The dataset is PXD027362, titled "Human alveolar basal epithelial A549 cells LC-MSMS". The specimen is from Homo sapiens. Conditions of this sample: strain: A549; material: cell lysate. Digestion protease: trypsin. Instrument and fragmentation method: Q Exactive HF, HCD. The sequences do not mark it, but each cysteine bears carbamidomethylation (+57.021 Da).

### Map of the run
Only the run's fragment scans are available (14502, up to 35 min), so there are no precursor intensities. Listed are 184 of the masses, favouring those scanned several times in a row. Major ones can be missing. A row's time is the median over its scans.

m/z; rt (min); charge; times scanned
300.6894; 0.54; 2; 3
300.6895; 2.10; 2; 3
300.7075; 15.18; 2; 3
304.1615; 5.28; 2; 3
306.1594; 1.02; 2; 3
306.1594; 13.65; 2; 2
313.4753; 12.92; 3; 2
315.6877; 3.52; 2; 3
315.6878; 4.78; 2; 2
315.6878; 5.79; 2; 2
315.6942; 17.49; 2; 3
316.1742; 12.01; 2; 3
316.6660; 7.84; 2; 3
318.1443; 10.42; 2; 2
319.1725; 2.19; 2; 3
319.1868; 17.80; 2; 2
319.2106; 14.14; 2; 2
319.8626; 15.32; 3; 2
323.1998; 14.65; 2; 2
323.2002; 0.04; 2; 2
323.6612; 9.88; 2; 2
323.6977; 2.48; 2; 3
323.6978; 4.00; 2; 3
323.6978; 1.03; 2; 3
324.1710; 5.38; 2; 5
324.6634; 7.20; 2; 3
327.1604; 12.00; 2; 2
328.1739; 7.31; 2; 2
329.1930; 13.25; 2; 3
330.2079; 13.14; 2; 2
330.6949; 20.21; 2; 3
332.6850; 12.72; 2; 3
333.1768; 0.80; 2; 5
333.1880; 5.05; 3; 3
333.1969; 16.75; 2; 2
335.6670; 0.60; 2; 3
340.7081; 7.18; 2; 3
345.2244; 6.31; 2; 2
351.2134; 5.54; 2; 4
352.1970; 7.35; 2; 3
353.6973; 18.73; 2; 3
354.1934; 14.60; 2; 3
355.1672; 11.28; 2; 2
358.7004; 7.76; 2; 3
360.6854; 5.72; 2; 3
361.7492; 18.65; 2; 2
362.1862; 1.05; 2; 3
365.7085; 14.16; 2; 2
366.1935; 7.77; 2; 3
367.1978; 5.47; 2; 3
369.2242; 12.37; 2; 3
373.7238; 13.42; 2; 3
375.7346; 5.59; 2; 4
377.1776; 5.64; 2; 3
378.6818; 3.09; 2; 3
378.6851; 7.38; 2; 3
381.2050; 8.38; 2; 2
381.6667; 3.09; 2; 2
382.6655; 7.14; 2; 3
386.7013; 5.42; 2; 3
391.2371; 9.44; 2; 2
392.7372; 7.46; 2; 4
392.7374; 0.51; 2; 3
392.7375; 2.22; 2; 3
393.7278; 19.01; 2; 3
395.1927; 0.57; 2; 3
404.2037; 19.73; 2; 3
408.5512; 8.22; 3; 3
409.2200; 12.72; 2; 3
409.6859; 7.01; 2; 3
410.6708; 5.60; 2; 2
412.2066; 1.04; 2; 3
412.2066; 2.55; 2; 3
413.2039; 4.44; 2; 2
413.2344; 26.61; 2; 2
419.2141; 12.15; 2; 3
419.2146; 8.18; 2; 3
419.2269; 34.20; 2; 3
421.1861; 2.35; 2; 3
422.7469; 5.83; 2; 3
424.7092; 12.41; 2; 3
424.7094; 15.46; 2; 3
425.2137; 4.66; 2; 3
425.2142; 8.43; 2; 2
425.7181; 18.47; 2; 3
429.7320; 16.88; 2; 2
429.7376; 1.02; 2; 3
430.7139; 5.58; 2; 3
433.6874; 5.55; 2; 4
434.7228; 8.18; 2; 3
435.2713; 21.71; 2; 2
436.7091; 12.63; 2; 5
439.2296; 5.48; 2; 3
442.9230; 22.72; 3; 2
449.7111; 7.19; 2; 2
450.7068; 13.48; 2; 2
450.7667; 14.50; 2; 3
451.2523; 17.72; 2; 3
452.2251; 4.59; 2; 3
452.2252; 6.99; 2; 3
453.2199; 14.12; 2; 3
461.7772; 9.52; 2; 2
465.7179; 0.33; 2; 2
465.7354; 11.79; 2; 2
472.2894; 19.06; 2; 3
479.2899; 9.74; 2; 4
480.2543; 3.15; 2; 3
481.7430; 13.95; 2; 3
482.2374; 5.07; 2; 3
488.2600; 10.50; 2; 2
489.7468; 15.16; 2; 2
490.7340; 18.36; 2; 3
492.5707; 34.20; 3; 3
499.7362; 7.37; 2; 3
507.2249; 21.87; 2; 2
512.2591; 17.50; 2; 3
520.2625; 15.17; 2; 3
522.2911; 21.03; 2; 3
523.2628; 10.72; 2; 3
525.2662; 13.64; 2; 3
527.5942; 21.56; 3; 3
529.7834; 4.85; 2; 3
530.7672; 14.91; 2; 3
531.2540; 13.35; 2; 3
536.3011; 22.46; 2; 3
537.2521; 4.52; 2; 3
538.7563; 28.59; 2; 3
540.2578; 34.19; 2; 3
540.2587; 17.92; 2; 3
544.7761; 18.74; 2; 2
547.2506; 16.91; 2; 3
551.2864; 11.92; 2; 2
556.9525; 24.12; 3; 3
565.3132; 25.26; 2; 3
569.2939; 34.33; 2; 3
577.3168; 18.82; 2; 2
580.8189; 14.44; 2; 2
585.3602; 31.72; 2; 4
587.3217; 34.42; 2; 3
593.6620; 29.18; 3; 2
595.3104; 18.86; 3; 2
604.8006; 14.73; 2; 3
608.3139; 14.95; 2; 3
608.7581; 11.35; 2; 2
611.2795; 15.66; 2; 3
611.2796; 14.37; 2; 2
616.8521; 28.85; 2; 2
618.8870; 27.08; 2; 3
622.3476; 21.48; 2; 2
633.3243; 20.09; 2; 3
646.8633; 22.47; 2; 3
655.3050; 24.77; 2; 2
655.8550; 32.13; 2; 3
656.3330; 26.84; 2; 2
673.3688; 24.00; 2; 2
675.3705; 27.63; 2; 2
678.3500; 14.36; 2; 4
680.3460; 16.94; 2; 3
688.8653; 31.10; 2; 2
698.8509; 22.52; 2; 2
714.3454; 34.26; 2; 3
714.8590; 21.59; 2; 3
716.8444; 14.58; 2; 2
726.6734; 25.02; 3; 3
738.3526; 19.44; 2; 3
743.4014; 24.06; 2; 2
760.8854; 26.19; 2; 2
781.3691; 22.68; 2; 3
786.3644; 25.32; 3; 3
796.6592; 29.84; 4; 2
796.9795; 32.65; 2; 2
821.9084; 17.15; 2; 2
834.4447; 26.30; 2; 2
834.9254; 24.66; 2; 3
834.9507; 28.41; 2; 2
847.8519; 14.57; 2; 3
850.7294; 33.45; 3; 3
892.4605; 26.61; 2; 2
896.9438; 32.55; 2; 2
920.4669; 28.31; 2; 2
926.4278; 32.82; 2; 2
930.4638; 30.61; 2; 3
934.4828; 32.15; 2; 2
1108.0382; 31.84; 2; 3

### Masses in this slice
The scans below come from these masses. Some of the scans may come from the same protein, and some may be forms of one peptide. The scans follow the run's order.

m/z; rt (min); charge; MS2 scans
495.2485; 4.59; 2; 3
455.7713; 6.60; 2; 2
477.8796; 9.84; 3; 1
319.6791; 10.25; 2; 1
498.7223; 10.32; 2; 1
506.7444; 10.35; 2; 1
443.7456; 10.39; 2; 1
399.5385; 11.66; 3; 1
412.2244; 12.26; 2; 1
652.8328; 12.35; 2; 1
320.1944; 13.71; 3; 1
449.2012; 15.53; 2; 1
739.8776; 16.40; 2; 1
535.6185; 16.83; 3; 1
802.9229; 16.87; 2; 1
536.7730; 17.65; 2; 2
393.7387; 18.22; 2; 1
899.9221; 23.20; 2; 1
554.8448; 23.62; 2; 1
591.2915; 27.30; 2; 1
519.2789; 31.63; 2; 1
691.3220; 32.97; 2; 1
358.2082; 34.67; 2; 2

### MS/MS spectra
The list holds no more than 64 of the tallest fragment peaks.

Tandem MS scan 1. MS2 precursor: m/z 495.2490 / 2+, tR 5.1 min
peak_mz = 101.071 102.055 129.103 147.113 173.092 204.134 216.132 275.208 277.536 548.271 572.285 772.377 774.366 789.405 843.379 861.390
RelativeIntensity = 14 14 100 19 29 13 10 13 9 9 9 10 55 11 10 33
Assigned peaks:
147.113: y1
204.134: y2
548.271: y5
774.366: y7
861.390: y8
216.132: b2
843.379: b8
129.103: y1-H2O
102.055: E immonium
Leading candidate: KSPENTEGK 99%

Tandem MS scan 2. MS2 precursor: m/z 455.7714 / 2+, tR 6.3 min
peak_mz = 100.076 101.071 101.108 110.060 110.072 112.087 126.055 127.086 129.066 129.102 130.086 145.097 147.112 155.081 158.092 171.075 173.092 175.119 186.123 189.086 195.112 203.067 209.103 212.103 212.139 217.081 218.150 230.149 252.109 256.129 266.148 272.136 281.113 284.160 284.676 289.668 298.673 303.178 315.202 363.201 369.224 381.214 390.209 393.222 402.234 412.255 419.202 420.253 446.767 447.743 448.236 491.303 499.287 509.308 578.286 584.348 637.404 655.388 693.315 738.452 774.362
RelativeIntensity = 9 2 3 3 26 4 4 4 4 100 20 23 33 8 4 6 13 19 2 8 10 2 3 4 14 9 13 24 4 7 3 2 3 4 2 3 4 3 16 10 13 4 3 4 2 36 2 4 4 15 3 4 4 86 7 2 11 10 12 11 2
Assigned peaks:
147.112: y1
218.150: y2
315.202: y3
412.255: y4
509.308: y5
637.404: y6
738.452: y7
420.253: y8++
173.092: b2
402.234: b4
499.287: b5
298.673: b6++
129.102: y1-H2O
130.086: y1-NH3
155.081: b2-H2O
256.129: b3-H2O
289.668: b6-H2O++
145.097: a2
446.767: parent-H2O++
195.112: int PP
212.139: int TK-H2O
230.149: int TK
266.148: int PPA
363.201: int PPPA
101.108: K immonium
Leading candidate: ATTKPPPAK 99%

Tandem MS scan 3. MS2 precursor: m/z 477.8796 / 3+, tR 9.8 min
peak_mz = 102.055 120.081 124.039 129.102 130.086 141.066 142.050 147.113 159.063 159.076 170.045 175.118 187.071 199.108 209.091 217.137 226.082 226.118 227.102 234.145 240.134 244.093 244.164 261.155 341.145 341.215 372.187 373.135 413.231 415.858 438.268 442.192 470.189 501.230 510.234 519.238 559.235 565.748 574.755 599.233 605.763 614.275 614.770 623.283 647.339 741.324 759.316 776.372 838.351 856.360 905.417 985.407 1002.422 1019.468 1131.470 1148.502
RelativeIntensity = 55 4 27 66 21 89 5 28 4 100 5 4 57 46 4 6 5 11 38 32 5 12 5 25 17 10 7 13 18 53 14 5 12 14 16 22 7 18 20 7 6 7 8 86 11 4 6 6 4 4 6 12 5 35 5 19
Assigned peaks:
147.113: y1
261.155: y2
519.238: y4
647.339: y5
776.372: y6
905.417: y7
1019.468: y8
510.234: y8++
1148.502: y9
574.755: y9++
623.283: y10++
415.858: y10+++
187.071: b2
129.102: y1-H2O
130.086: y1-NH3
372.187: y3-H2O
501.230: y4-H2O
1002.422: y8-NH3
1131.470: y9-NH3
565.748: y9-H2O++
614.275: y10-H2O++
614.770: y10-NH3++
159.076: a2
199.108: int EP-CO
209.091: int EP-H2O
226.082: int EN-H2O
227.102: int EP
244.093: int EN
341.145: int PEN
373.135: int ENE
470.189: int EPEN
599.233: int PENEE
102.055: E immonium
Leading candidate: GEPENEEKEENK 99%

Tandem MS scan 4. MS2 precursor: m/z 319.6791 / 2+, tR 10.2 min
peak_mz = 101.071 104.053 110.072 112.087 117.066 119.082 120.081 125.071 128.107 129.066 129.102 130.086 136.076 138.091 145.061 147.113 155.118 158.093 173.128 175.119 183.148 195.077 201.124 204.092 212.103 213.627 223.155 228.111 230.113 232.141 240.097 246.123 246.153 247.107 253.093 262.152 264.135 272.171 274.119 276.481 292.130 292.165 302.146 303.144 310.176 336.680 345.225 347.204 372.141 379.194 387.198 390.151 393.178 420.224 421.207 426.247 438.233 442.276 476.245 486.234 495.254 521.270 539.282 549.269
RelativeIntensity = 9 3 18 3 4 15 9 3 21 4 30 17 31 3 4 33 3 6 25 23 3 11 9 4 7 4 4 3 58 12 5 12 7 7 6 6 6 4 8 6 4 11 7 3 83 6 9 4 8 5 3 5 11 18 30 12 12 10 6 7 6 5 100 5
Assigned peaks: -
Leading candidate: unknown

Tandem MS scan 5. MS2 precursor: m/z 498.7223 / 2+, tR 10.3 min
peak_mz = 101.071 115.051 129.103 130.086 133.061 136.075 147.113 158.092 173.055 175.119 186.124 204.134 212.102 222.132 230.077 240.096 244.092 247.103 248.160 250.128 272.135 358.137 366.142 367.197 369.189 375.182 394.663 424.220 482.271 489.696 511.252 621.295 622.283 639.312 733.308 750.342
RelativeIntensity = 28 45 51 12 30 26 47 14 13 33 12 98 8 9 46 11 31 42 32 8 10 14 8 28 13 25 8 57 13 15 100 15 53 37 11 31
Assigned peaks:
147.113: y1
204.134: y2
367.197: y3
424.220: y4
511.252: y5
639.312: y6
115.051: b2
230.077: b3
358.137: b4
129.103: y1-H2O
130.086: y1-NH3
186.124: y2-H2O
621.295: y6-H2O
622.283: y6-NH3
750.342: y7-NH3
375.182: y7-H2O++
173.055: int GD
244.092: int DQ
101.071: Q immonium
136.075: Y immonium
Leading candidate: GGDQQSGYGK 99%

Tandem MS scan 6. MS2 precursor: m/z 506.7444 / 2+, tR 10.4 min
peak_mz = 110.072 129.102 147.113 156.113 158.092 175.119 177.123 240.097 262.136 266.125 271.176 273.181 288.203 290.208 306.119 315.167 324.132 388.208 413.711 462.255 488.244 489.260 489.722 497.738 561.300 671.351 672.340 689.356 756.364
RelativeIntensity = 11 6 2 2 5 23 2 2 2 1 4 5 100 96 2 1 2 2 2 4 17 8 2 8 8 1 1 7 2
Assigned peaks:
175.119: y1
288.203: y2
561.300: y5
689.356: y6
413.711: y7++
324.132: b3
158.092: y1-NH3
271.176: y2-NH3
671.351: y6-H2O
306.119: b3-H2O
497.738: parent-H2O++
266.125: int HQ
110.072: H immonium
Leading candidate: EGHQSEGLR 99%

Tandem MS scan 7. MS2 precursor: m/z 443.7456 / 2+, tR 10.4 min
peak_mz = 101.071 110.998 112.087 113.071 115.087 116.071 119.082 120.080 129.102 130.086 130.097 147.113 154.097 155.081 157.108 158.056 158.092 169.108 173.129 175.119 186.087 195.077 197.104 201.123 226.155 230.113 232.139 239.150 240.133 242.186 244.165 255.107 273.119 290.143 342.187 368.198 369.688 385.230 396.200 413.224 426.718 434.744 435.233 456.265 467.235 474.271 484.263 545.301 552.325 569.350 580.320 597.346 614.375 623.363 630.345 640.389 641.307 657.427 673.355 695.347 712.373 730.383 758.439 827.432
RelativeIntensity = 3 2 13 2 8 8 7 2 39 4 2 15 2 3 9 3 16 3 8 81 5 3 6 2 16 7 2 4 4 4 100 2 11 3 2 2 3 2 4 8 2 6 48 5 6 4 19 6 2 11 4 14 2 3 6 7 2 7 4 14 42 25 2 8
Assigned peaks:
175.119: y1
290.143: y2
474.271: y4
545.301: y5
673.355: y6
730.383: y7
342.187: b3
413.224: b4
484.263: b5
597.346: b6
712.373: b7
157.108: y1-H2O
158.092: y1-NH3
273.119: y2-NH3
197.104: b2-NH3
396.200: b4-NH3
467.235: b5-NH3
580.320: b6-NH3
695.347: b7-NH3
385.230: a4
456.265: a5
569.350: a6
434.744: parent-H2O++
435.233: parent-NH3++
186.087: int GQ
101.071: Q immonium
112.087: R-NH3 immonium
Leading candidate: RGQAALDR 99%

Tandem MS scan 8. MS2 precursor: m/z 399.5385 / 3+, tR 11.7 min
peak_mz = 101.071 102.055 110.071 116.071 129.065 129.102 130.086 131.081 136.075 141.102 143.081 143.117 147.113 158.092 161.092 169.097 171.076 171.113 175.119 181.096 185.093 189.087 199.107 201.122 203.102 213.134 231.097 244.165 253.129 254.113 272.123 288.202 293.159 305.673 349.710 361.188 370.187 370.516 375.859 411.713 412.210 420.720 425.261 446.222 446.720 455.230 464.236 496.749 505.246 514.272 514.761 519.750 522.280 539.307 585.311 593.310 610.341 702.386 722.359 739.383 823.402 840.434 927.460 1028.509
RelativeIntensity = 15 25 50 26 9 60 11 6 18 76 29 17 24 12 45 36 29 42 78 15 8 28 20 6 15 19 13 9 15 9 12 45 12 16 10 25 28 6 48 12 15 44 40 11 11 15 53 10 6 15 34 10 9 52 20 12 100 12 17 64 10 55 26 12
Assigned peaks:
175.119: y1
288.202: y2
425.261: y3
213.134: y3++
539.307: y4
610.341: y5
305.673: y5++
739.383: y6
840.434: y7
420.720: y7++
927.460: y8
464.236: y8++
1028.509: y9
514.761: y9++
375.859: y10+++
169.097: b2
158.092: y1-NH3
522.280: y4-NH3
593.310: y5-NH3
722.359: y6-NH3
361.188: y6-H2O++
823.402: y7-NH3
411.713: y7-H2O++
412.210: y7-NH3++
455.230: y8-H2O++
141.102: a2
161.092: int TS-CO
171.076: int TS-H2O
171.113: int PT-CO
181.096: int PT-H2O
189.087: int TS
199.107: int PT
203.102: int TE-CO
231.097: int TE
102.055: E immonium
110.071: H immonium
Leading candidate: APTSTEANHIR 99%

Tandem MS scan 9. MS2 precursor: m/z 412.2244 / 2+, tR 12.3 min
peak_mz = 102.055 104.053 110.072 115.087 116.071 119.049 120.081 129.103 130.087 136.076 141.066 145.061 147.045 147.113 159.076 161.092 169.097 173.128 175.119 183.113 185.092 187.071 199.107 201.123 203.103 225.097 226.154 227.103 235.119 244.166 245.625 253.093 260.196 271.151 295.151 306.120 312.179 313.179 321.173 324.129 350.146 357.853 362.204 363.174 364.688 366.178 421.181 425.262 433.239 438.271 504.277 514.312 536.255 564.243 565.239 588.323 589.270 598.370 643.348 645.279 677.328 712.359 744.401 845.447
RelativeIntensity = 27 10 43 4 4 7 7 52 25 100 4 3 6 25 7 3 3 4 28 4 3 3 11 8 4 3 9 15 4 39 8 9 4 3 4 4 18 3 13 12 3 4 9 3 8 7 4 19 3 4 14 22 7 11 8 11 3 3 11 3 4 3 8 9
Assigned peaks:
175.119: y1
425.262: y3
313.179: y5++
199.107: b2
536.255: b5
102.055: E immonium
110.072: H immonium
Leading candidate: TPAEHLR 80%; else none of these 20%

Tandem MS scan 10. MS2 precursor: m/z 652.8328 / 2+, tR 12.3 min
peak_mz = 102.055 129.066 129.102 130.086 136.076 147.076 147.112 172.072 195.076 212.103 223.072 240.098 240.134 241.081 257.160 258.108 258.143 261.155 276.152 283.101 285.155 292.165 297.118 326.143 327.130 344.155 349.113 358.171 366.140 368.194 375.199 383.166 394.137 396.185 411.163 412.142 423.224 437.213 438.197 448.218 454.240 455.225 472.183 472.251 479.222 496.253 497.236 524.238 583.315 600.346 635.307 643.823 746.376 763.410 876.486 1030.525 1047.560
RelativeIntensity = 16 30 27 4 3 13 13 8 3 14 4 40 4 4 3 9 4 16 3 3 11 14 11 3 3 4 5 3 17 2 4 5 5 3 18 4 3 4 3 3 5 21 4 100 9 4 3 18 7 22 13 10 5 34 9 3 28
Assigned peaks:
147.112: y1
261.155: y2
375.199: y3
472.251: y4
600.346: y5
763.410: y6
876.486: y7
1047.560: y9
258.108: b2
129.102: y1-H2O
130.086: y1-NH3
358.171: y3-NH3
454.240: y4-H2O
455.225: y4-NH3
583.315: y5-NH3
292.165: y5-NH3++
746.376: y6-NH3
1030.525: y9-NH3
240.098: b2-H2O
241.081: b2-NH3
297.118: b3-H2O
411.163: b4-H2O
412.142: b4-NH3
102.055: a1
643.823: parent-H2O++
172.072: int GN
212.103: int PN
285.155: int GNI
326.143: int PNN
448.218: int GNIY
136.076: Y immonium
Leading candidate: EQGNIYKPNNK 99%

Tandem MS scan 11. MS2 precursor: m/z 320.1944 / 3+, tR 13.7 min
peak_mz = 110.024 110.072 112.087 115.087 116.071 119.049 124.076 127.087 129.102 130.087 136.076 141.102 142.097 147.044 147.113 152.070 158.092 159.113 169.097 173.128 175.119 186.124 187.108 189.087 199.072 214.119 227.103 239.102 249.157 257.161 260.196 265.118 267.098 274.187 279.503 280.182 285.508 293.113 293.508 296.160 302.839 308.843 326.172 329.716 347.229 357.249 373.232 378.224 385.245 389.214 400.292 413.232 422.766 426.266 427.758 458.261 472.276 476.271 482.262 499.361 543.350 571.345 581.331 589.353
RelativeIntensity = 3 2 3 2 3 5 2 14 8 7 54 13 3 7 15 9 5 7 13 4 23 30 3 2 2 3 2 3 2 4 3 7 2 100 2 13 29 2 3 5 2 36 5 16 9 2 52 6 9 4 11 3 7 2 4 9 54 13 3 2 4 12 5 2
Assigned peaks:
147.113: y1
260.196: y2
347.229: y3
373.232: y6++
249.157: y6+++
422.766: y7++
214.119: b2
426.266: b4
129.102: y1-H2O
130.087: y1-NH3
296.160: b3-NH3
186.124: a2
Leading candidate: NVVIWSIK 75%; else none of these 25%

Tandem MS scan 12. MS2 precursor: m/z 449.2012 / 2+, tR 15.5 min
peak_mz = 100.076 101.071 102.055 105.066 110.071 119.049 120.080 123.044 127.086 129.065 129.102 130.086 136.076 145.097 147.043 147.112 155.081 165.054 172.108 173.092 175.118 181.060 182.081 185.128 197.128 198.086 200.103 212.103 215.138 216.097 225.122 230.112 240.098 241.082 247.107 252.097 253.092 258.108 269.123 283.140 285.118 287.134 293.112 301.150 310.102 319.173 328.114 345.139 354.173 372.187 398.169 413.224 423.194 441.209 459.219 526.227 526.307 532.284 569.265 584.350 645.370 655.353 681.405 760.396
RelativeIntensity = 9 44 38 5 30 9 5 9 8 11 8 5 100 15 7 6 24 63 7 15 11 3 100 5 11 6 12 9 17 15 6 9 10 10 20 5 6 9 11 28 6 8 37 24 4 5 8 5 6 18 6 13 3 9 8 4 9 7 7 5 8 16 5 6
Assigned peaks:
182.081: y1
173.092: b2
301.150: b3
372.187: b4
459.219: b5
293.112: y2-H2O
155.081: b2-H2O
283.140: b3-H2O
354.173: b4-H2O
441.209: b5-H2O
569.265: b6-H2O
145.097: a2
172.108: int QA-CO
198.086: int SQ-H2O
200.103: int QA
212.103: int TQ-H2O
216.097: int SQ
230.112: int TQ
240.098: int QE-H2O
258.108: int QE
269.123: int QAS-H2O
287.134: int QAS
345.139: int SQE
101.071: Q immonium
102.055: E immonium
136.076: Y immonium
Leading candidate: ATQASQEY 95%

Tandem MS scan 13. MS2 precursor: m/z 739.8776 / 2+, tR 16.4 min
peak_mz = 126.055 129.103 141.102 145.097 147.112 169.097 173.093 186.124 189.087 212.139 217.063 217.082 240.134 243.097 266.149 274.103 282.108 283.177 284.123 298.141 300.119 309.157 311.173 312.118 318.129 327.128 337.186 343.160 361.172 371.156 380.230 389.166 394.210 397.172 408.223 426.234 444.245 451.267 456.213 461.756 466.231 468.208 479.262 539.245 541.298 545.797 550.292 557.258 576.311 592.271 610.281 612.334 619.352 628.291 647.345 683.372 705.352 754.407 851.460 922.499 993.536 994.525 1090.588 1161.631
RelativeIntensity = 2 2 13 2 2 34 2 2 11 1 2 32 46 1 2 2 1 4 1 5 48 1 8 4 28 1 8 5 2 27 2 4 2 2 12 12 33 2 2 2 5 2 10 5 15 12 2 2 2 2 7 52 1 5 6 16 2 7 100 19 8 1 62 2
Assigned peaks:
147.112: y1
444.245: y4
541.298: y5
612.334: y6
683.372: y7
754.407: y8
851.460: y9
426.234: y9++
922.499: y10
461.756: y10++
993.536: y11
1090.588: y12
545.797: y12++
1161.631: y13
217.082: b2
318.129: b3
389.166: b4
557.258: b6
628.291: b7
129.103: y1-H2O
300.119: b3-H2O
371.156: b4-H2O
468.208: b5-H2O
539.245: b6-H2O
610.281: b7-H2O
189.087: a2
361.172: a4
141.102: int AP-CO
145.097: int TA-CO
169.097: int AP
173.093: int TA
240.134: int APA
266.149: int APP
298.141: int PAE
311.173: int APAA
337.186: int PAAP
408.223: int PAAPA
479.262: int PAAPAA
Leading candidate: SETAPAAPAAAPPAEK 70%; else SETAPAAPAAPAPAEK 30%
The evidence is split between these peptides.

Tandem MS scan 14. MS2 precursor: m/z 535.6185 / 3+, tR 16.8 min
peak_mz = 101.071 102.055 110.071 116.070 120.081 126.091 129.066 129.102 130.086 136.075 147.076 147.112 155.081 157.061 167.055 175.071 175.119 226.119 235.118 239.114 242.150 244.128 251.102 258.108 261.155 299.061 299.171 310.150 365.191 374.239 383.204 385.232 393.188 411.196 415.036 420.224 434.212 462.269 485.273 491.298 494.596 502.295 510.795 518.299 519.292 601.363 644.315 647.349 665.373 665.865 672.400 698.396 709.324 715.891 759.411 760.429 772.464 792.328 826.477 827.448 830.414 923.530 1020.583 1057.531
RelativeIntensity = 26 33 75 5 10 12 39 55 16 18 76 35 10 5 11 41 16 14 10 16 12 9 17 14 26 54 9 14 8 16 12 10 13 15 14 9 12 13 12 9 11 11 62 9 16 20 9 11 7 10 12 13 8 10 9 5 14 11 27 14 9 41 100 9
Assigned peaks:
147.112: y1
261.155: y2
374.239: y3
502.295: y4
601.363: y5
672.400: y6
385.232: y7++
826.477: y8
923.530: y9
462.269: y9++
1020.583: y10
510.795: y10++
665.373: y13++
715.891: y14++
759.411: y15++
175.071: b2
129.102: y1-H2O
130.086: y1-NH3
244.128: y2-NH3
485.273: y4-NH3
157.061: b2-H2O
258.108: b3-H2O
147.076: a2
155.081: int PG
226.119: int GPA
235.118: int HP
239.114: int TH
242.150: int QL
299.171: int AVQ
310.150: int ATH
411.196: int TATH
420.224: int PPGPA
519.292: int PPGPAV
101.071: Q immonium
110.071: H immonium
Leading candidate: SSTATHPPGPAVQLNK 99%

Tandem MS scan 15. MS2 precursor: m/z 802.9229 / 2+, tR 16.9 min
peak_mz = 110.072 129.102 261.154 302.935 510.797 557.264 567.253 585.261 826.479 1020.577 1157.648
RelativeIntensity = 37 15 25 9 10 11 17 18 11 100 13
The same neutral mass as scan 14, in a different charge state and at about the same time. The peaks in common include that scan's y2, y8, y10 and y10++.
Assigned peaks:
261.154: y2
826.479: y8
1020.577: y10
510.797: y10++
1157.648: y11
585.261: b6
129.102: y1-H2O
567.253: b6-H2O
557.264: a6
110.072: H immonium
Leading candidate: SSTATHPPGPAVQLNK 90%

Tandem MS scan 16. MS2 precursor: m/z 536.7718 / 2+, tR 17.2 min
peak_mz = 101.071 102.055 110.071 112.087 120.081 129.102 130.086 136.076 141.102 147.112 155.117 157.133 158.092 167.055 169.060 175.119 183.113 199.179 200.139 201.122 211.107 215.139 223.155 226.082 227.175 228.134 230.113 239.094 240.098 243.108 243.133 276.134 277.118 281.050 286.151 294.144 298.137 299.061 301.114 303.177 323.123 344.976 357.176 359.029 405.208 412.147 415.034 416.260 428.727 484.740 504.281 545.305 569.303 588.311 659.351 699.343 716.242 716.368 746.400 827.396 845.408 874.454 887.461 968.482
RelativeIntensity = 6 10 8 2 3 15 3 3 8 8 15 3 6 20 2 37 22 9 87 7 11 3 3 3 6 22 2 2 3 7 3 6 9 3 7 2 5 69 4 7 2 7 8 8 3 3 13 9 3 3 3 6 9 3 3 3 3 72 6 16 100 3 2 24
Assigned peaks:
175.119: y1
303.177: y2
416.260: y3
545.305: y4
659.351: y5
716.368: y6
845.408: y7
228.134: b2
357.176: b3
158.092: y1-NH3
286.151: y2-NH3
699.343: y6-NH3
827.396: y7-H2O
211.107: b2-NH3
200.139: a2
215.139: int LE-CO
243.133: int LE
301.114: int EGN
101.071: Q immonium
102.055: E immonium
112.087: R-NH3 immonium
Leading candidate: NLEGNELQR 99%

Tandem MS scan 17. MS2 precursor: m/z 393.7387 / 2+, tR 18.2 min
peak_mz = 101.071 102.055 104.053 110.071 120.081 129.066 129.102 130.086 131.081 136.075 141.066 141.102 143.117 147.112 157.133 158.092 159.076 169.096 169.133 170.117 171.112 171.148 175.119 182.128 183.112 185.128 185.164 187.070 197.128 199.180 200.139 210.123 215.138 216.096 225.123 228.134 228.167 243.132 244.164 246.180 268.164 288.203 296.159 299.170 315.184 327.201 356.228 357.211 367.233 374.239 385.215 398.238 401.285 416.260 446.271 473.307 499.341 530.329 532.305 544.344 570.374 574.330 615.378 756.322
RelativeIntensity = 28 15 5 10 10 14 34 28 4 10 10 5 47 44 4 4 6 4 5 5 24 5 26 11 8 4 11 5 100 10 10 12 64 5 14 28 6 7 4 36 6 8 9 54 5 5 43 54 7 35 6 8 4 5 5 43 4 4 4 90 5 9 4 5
Assigned peaks:
147.112: y1
246.180: y2
374.239: y3
473.307: y4
544.344: y5
243.132: b2
129.102: y1-H2O
130.086: y1-NH3
356.228: y3-H2O
357.211: y3-NH3
225.123: b2-H2O
296.159: b3-H2O
102.055: a1
215.138: a2
299.170: int AVQ
327.201: int VQV
398.238: int AVQV
101.071: Q immonium
Leading candidate: ELAVQVK 99%

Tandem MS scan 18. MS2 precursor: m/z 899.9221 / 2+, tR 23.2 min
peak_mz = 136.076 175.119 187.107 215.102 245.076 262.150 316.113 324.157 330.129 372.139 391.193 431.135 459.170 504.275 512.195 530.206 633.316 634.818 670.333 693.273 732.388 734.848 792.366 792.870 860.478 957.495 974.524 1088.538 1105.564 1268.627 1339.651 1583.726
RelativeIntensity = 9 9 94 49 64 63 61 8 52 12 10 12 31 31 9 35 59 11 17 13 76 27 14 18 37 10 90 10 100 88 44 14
Assigned peaks: -
Leading candidate: not identified

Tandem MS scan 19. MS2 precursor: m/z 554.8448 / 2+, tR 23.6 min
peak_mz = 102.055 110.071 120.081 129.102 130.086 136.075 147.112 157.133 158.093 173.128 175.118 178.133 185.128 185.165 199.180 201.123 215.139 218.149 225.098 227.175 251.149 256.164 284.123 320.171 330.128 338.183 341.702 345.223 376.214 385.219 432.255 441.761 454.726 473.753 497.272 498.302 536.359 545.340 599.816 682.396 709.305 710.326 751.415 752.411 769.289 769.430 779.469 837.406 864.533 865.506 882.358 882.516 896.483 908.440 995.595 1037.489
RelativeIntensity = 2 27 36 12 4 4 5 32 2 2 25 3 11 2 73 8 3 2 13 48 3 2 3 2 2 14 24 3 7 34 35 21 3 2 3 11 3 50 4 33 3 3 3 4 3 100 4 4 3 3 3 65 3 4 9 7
Assigned peaks:
175.118: y1
345.223: y3
432.255: y4
545.340: y5
682.396: y6
341.702: y6++
769.430: y7
385.219: y7++
882.516: y8
441.761: y8++
995.595: y9
498.302: y9++
227.175: b2
158.093: y1-NH3
751.415: y7-H2O
376.214: y7-H2O++
199.180: a2
173.128: int IS-CO
201.123: int IS
225.098: int SH
251.149: int HL
320.171: int ISH-H2O
338.183: int ISH
110.071: H immonium
Leading candidate: LLISHLSGIR 99%

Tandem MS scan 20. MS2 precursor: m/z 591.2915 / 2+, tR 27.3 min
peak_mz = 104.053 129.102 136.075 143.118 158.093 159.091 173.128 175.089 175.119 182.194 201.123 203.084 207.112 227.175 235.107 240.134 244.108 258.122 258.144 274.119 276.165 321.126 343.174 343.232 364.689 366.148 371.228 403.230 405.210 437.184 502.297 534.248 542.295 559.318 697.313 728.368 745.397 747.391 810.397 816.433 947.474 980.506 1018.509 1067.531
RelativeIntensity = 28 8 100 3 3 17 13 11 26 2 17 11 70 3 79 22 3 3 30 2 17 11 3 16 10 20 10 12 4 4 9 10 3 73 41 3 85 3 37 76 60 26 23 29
Assigned peaks:
175.119: y1
403.230: y3
502.297: y4
559.318: y5
745.397: y6
816.433: y7
947.474: y8
1018.509: y9
235.107: b2
366.148: b3
437.184: b4
158.093: y1-NH3
542.295: y5-NH3
728.368: y6-NH3
364.689: y6-NH3++
207.112: a2
175.089: int AM-CO
203.084: int AM
244.108: int WG
258.122: int AW
274.119: int AMA
343.174: int WGV
104.053: M immonium
136.075: Y immonium
159.091: W immonium
Leading candidate: YAMAWGVVER 99%

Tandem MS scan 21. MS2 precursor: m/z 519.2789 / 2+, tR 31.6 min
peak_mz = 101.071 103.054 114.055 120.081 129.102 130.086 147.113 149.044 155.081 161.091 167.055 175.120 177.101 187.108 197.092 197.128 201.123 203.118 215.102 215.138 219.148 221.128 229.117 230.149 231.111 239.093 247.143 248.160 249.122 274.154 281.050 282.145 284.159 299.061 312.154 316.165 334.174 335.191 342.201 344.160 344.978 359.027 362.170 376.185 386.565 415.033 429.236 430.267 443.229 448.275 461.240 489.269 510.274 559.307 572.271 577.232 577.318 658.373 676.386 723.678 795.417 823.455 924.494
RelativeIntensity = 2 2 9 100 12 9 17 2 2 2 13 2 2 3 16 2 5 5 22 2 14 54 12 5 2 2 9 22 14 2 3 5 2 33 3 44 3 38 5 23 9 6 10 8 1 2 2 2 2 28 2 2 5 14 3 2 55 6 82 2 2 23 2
Assigned peaks:
147.113: y1
248.160: y2
335.191: y3
448.275: y4
577.318: y5
676.386: y6
823.455: y7
924.494: y8
114.055: b1
215.102: b2
362.170: b3
461.240: b4
129.102: y1-H2O
130.086: y1-NH3
230.149: y2-H2O
430.267: y4-H2O
559.307: y5-H2O
658.373: y6-H2O
197.092: b2-H2O
344.160: b3-H2O
443.229: b4-H2O
572.271: b5-H2O
187.108: a2
334.174: a3
510.274: parent-H2O++
201.123: int LS
219.148: int FV-CO
221.128: int TF-CO
229.117: int VE
231.111: int TF-H2O
247.143: int FV
249.122: int TF
342.201: int VEL
376.185: int FVE
429.236: int VELS
489.269: int FVEL
120.081: F immonium
Leading candidate: [+42.0106]-ATFVELSTK 99%

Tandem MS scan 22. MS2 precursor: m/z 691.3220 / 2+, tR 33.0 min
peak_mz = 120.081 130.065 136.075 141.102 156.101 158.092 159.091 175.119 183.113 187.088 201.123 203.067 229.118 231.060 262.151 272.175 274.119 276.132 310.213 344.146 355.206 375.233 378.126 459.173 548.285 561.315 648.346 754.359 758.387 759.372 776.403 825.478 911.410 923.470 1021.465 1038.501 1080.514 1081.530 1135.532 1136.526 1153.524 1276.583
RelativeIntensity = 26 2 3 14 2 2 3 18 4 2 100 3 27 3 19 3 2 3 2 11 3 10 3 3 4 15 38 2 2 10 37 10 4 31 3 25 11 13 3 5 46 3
Assigned peaks:
175.119: y1
262.151: y2
375.233: y3
561.315: y4
648.346: y5
776.403: y6
923.470: y7
1038.501: y8
1153.524: y9
229.118: b2
344.146: b3
459.173: b4
158.092: y1-NH3
758.387: y6-H2O
759.372: y6-NH3
1021.465: y8-NH3
201.123: a2
203.067: int DD-CO
231.060: int DD
274.119: int SW
276.132: int FQ
378.126: int DDF
120.081: F immonium
159.091: W immonium
Leading candidate: DLDDFQSWLSR 99%

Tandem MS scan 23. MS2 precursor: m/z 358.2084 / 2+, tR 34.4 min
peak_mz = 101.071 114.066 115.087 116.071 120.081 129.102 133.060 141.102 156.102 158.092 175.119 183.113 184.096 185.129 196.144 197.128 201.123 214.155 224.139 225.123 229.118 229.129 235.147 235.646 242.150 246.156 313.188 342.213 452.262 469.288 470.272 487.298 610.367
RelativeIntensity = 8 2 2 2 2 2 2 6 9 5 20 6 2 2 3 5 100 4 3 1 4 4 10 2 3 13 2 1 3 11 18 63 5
Assigned peaks: -
Leading candidate: no confident match

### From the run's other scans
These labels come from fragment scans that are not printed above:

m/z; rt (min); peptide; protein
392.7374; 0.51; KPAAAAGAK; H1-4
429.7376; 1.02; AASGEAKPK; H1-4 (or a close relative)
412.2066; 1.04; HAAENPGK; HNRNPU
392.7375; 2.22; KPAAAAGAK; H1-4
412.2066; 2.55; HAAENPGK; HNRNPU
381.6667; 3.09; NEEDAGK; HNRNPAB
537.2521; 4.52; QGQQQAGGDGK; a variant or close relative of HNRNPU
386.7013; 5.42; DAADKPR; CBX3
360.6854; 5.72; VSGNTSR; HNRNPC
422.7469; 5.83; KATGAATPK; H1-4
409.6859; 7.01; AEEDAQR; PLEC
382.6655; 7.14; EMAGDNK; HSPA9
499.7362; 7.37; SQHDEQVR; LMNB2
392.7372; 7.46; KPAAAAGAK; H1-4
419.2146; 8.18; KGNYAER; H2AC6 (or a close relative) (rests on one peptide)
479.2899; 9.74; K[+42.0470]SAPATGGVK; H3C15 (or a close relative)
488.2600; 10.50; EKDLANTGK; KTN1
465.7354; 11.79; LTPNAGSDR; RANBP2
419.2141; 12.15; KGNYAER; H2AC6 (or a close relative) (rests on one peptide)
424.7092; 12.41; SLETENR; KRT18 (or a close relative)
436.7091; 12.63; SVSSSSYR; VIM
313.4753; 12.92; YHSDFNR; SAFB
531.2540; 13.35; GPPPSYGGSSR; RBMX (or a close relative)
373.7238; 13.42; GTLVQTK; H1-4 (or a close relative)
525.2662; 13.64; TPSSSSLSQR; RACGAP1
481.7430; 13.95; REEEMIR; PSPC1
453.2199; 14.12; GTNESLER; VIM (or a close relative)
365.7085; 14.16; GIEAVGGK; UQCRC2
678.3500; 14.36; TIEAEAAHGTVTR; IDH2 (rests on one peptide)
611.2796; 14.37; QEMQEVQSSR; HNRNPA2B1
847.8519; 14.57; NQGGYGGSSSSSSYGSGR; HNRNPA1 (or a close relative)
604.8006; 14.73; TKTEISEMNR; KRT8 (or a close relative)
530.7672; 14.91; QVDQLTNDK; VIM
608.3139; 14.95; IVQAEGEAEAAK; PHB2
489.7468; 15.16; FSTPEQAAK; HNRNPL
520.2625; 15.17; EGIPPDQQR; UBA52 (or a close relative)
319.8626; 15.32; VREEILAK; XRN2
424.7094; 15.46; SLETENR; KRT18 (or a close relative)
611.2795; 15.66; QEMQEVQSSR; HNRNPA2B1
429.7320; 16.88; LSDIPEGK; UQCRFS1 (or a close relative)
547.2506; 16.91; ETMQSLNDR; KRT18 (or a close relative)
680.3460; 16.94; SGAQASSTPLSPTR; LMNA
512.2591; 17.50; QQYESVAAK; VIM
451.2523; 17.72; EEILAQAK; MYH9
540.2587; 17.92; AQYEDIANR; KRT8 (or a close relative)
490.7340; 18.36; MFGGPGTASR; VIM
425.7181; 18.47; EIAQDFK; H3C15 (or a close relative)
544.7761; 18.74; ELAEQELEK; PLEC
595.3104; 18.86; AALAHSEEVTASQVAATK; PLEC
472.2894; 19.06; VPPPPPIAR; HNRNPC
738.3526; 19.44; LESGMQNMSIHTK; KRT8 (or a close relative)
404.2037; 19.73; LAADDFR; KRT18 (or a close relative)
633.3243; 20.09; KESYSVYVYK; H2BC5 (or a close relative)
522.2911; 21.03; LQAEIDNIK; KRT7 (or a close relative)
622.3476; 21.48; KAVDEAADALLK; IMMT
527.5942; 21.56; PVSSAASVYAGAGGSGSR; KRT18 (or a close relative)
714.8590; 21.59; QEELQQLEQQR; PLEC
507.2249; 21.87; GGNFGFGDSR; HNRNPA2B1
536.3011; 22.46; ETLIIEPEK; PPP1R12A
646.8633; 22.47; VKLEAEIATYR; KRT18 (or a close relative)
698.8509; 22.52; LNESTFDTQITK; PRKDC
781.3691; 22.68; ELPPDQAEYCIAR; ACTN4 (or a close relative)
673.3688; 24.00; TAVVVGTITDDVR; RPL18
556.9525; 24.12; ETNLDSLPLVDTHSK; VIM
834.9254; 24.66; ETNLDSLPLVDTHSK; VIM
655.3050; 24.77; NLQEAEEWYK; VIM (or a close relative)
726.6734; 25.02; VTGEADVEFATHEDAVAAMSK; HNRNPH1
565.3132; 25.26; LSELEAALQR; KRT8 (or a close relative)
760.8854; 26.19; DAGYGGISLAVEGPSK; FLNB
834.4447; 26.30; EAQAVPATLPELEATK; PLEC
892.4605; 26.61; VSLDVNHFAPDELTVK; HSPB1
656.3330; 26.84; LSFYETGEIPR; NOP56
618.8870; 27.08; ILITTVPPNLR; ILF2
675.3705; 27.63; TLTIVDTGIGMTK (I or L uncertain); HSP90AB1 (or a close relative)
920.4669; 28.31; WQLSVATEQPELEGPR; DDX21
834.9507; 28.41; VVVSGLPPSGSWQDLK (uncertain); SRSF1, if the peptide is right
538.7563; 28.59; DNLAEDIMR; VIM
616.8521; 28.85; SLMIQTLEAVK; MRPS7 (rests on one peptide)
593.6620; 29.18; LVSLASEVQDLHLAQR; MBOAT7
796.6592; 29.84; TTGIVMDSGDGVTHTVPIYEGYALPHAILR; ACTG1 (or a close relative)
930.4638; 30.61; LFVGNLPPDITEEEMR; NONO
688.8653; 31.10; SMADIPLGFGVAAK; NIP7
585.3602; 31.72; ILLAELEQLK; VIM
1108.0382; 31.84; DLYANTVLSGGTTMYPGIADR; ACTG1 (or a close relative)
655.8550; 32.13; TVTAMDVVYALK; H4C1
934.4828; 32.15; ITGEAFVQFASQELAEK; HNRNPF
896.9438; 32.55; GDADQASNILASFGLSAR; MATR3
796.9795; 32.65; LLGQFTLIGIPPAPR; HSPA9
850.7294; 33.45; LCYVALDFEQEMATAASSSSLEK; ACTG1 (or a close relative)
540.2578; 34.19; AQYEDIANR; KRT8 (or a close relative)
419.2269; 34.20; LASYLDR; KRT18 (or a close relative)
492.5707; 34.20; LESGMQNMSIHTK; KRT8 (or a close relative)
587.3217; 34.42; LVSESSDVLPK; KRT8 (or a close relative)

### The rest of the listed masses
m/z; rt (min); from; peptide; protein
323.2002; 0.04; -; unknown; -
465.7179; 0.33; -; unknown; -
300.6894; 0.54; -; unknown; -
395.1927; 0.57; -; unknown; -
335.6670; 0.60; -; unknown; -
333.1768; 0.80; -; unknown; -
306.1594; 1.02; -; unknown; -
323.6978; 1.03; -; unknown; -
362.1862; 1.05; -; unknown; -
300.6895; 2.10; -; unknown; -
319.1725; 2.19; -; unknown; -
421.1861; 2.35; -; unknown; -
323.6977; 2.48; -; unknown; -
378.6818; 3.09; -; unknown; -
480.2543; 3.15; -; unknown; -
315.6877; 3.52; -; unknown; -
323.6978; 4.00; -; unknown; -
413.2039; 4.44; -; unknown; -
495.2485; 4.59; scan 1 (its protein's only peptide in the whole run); KSPENTEGK; HMGN3 (rests on one peptide)
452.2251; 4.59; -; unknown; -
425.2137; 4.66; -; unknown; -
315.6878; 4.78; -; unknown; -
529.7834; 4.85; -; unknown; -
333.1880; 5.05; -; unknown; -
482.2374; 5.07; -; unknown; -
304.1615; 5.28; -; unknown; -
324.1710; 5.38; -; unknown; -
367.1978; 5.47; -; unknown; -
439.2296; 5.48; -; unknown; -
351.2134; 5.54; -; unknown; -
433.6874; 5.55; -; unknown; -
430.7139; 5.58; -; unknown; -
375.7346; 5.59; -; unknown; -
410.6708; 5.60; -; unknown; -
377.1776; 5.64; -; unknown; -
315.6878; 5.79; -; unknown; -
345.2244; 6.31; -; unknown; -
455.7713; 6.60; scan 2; ATTKPPPAK; NOLC1
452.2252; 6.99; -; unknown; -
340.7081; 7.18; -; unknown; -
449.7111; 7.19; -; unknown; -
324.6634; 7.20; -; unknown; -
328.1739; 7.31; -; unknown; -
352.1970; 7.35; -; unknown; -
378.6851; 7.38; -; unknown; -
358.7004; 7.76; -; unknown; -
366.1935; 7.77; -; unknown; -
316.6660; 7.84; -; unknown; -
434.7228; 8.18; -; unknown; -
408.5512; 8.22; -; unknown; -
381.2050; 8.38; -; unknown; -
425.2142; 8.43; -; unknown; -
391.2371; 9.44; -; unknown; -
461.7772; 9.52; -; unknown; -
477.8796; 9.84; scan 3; GEPENEEKEENK; HP1BP3
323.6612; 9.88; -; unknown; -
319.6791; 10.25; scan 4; unknown; -
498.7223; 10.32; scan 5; GGDQQSGYGK; a variant or close relative of HNRNPD
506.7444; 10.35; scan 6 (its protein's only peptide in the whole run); EGHQSEGLR; PLCD3 (rests on one peptide)
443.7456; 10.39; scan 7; RGQAALDR; RPL13A
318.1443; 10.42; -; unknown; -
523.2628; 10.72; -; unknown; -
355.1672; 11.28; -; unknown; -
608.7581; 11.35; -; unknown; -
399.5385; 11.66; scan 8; APTSTEANHIR; NOP14
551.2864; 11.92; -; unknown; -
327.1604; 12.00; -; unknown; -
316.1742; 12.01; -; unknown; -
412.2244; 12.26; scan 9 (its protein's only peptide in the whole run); TPAEHLR (uncertain); NPIPB11, if the peptide is right (rests on one peptide)
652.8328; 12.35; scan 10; EQGNIYKPNNK; CAV1
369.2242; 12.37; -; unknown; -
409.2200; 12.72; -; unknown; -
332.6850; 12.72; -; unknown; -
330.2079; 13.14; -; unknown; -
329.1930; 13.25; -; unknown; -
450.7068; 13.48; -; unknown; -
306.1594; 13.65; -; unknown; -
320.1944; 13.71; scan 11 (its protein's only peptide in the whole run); NVVIWSIK (uncertain); AP1M2, if the peptide is right (rests on one peptide)
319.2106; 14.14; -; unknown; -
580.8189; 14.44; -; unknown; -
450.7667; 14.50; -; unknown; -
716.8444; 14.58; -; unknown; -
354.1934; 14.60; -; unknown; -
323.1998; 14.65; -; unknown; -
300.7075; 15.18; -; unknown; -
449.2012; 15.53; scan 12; ATQASQEY; H2AX
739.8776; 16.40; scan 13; SETAPAAPAAAPPAEK (uncertain); H1-2, if the peptide is right
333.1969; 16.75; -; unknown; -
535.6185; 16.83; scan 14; SSTATHPPGPAVQLNK; RRP1B
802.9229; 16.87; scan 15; SSTATHPPGPAVQLNK; RRP1B
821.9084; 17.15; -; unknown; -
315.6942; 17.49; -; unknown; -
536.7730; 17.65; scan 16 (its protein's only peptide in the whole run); NLEGNELQR; FUT8 (rests on one peptide)
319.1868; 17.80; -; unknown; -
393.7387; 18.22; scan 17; ELAVQVK; DDX24
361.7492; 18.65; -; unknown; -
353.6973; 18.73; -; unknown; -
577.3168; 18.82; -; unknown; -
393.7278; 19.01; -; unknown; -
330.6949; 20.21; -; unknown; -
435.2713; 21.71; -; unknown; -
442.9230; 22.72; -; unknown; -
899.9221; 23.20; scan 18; unknown; -
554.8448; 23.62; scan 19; LLISHLSGIR; LACTB
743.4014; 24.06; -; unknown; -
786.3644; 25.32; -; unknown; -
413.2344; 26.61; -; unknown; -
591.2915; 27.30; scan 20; YAMAWGVVER; LACTB
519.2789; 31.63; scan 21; [+42.0106]-ATFVELSTK; AKR1B10 (or a close relative)
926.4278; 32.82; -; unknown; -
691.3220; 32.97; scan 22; DLDDFQSWLSR; SPTBN1
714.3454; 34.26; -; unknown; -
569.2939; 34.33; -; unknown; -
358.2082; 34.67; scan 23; unknown; -

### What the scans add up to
- Scans 19 and 20: 2 peptides of Serine beta-lactamase-like protein LACTB, mitochondrial (LACTB, P83111). These scans cover residues 212-221 and 460-469 of its 547 residues.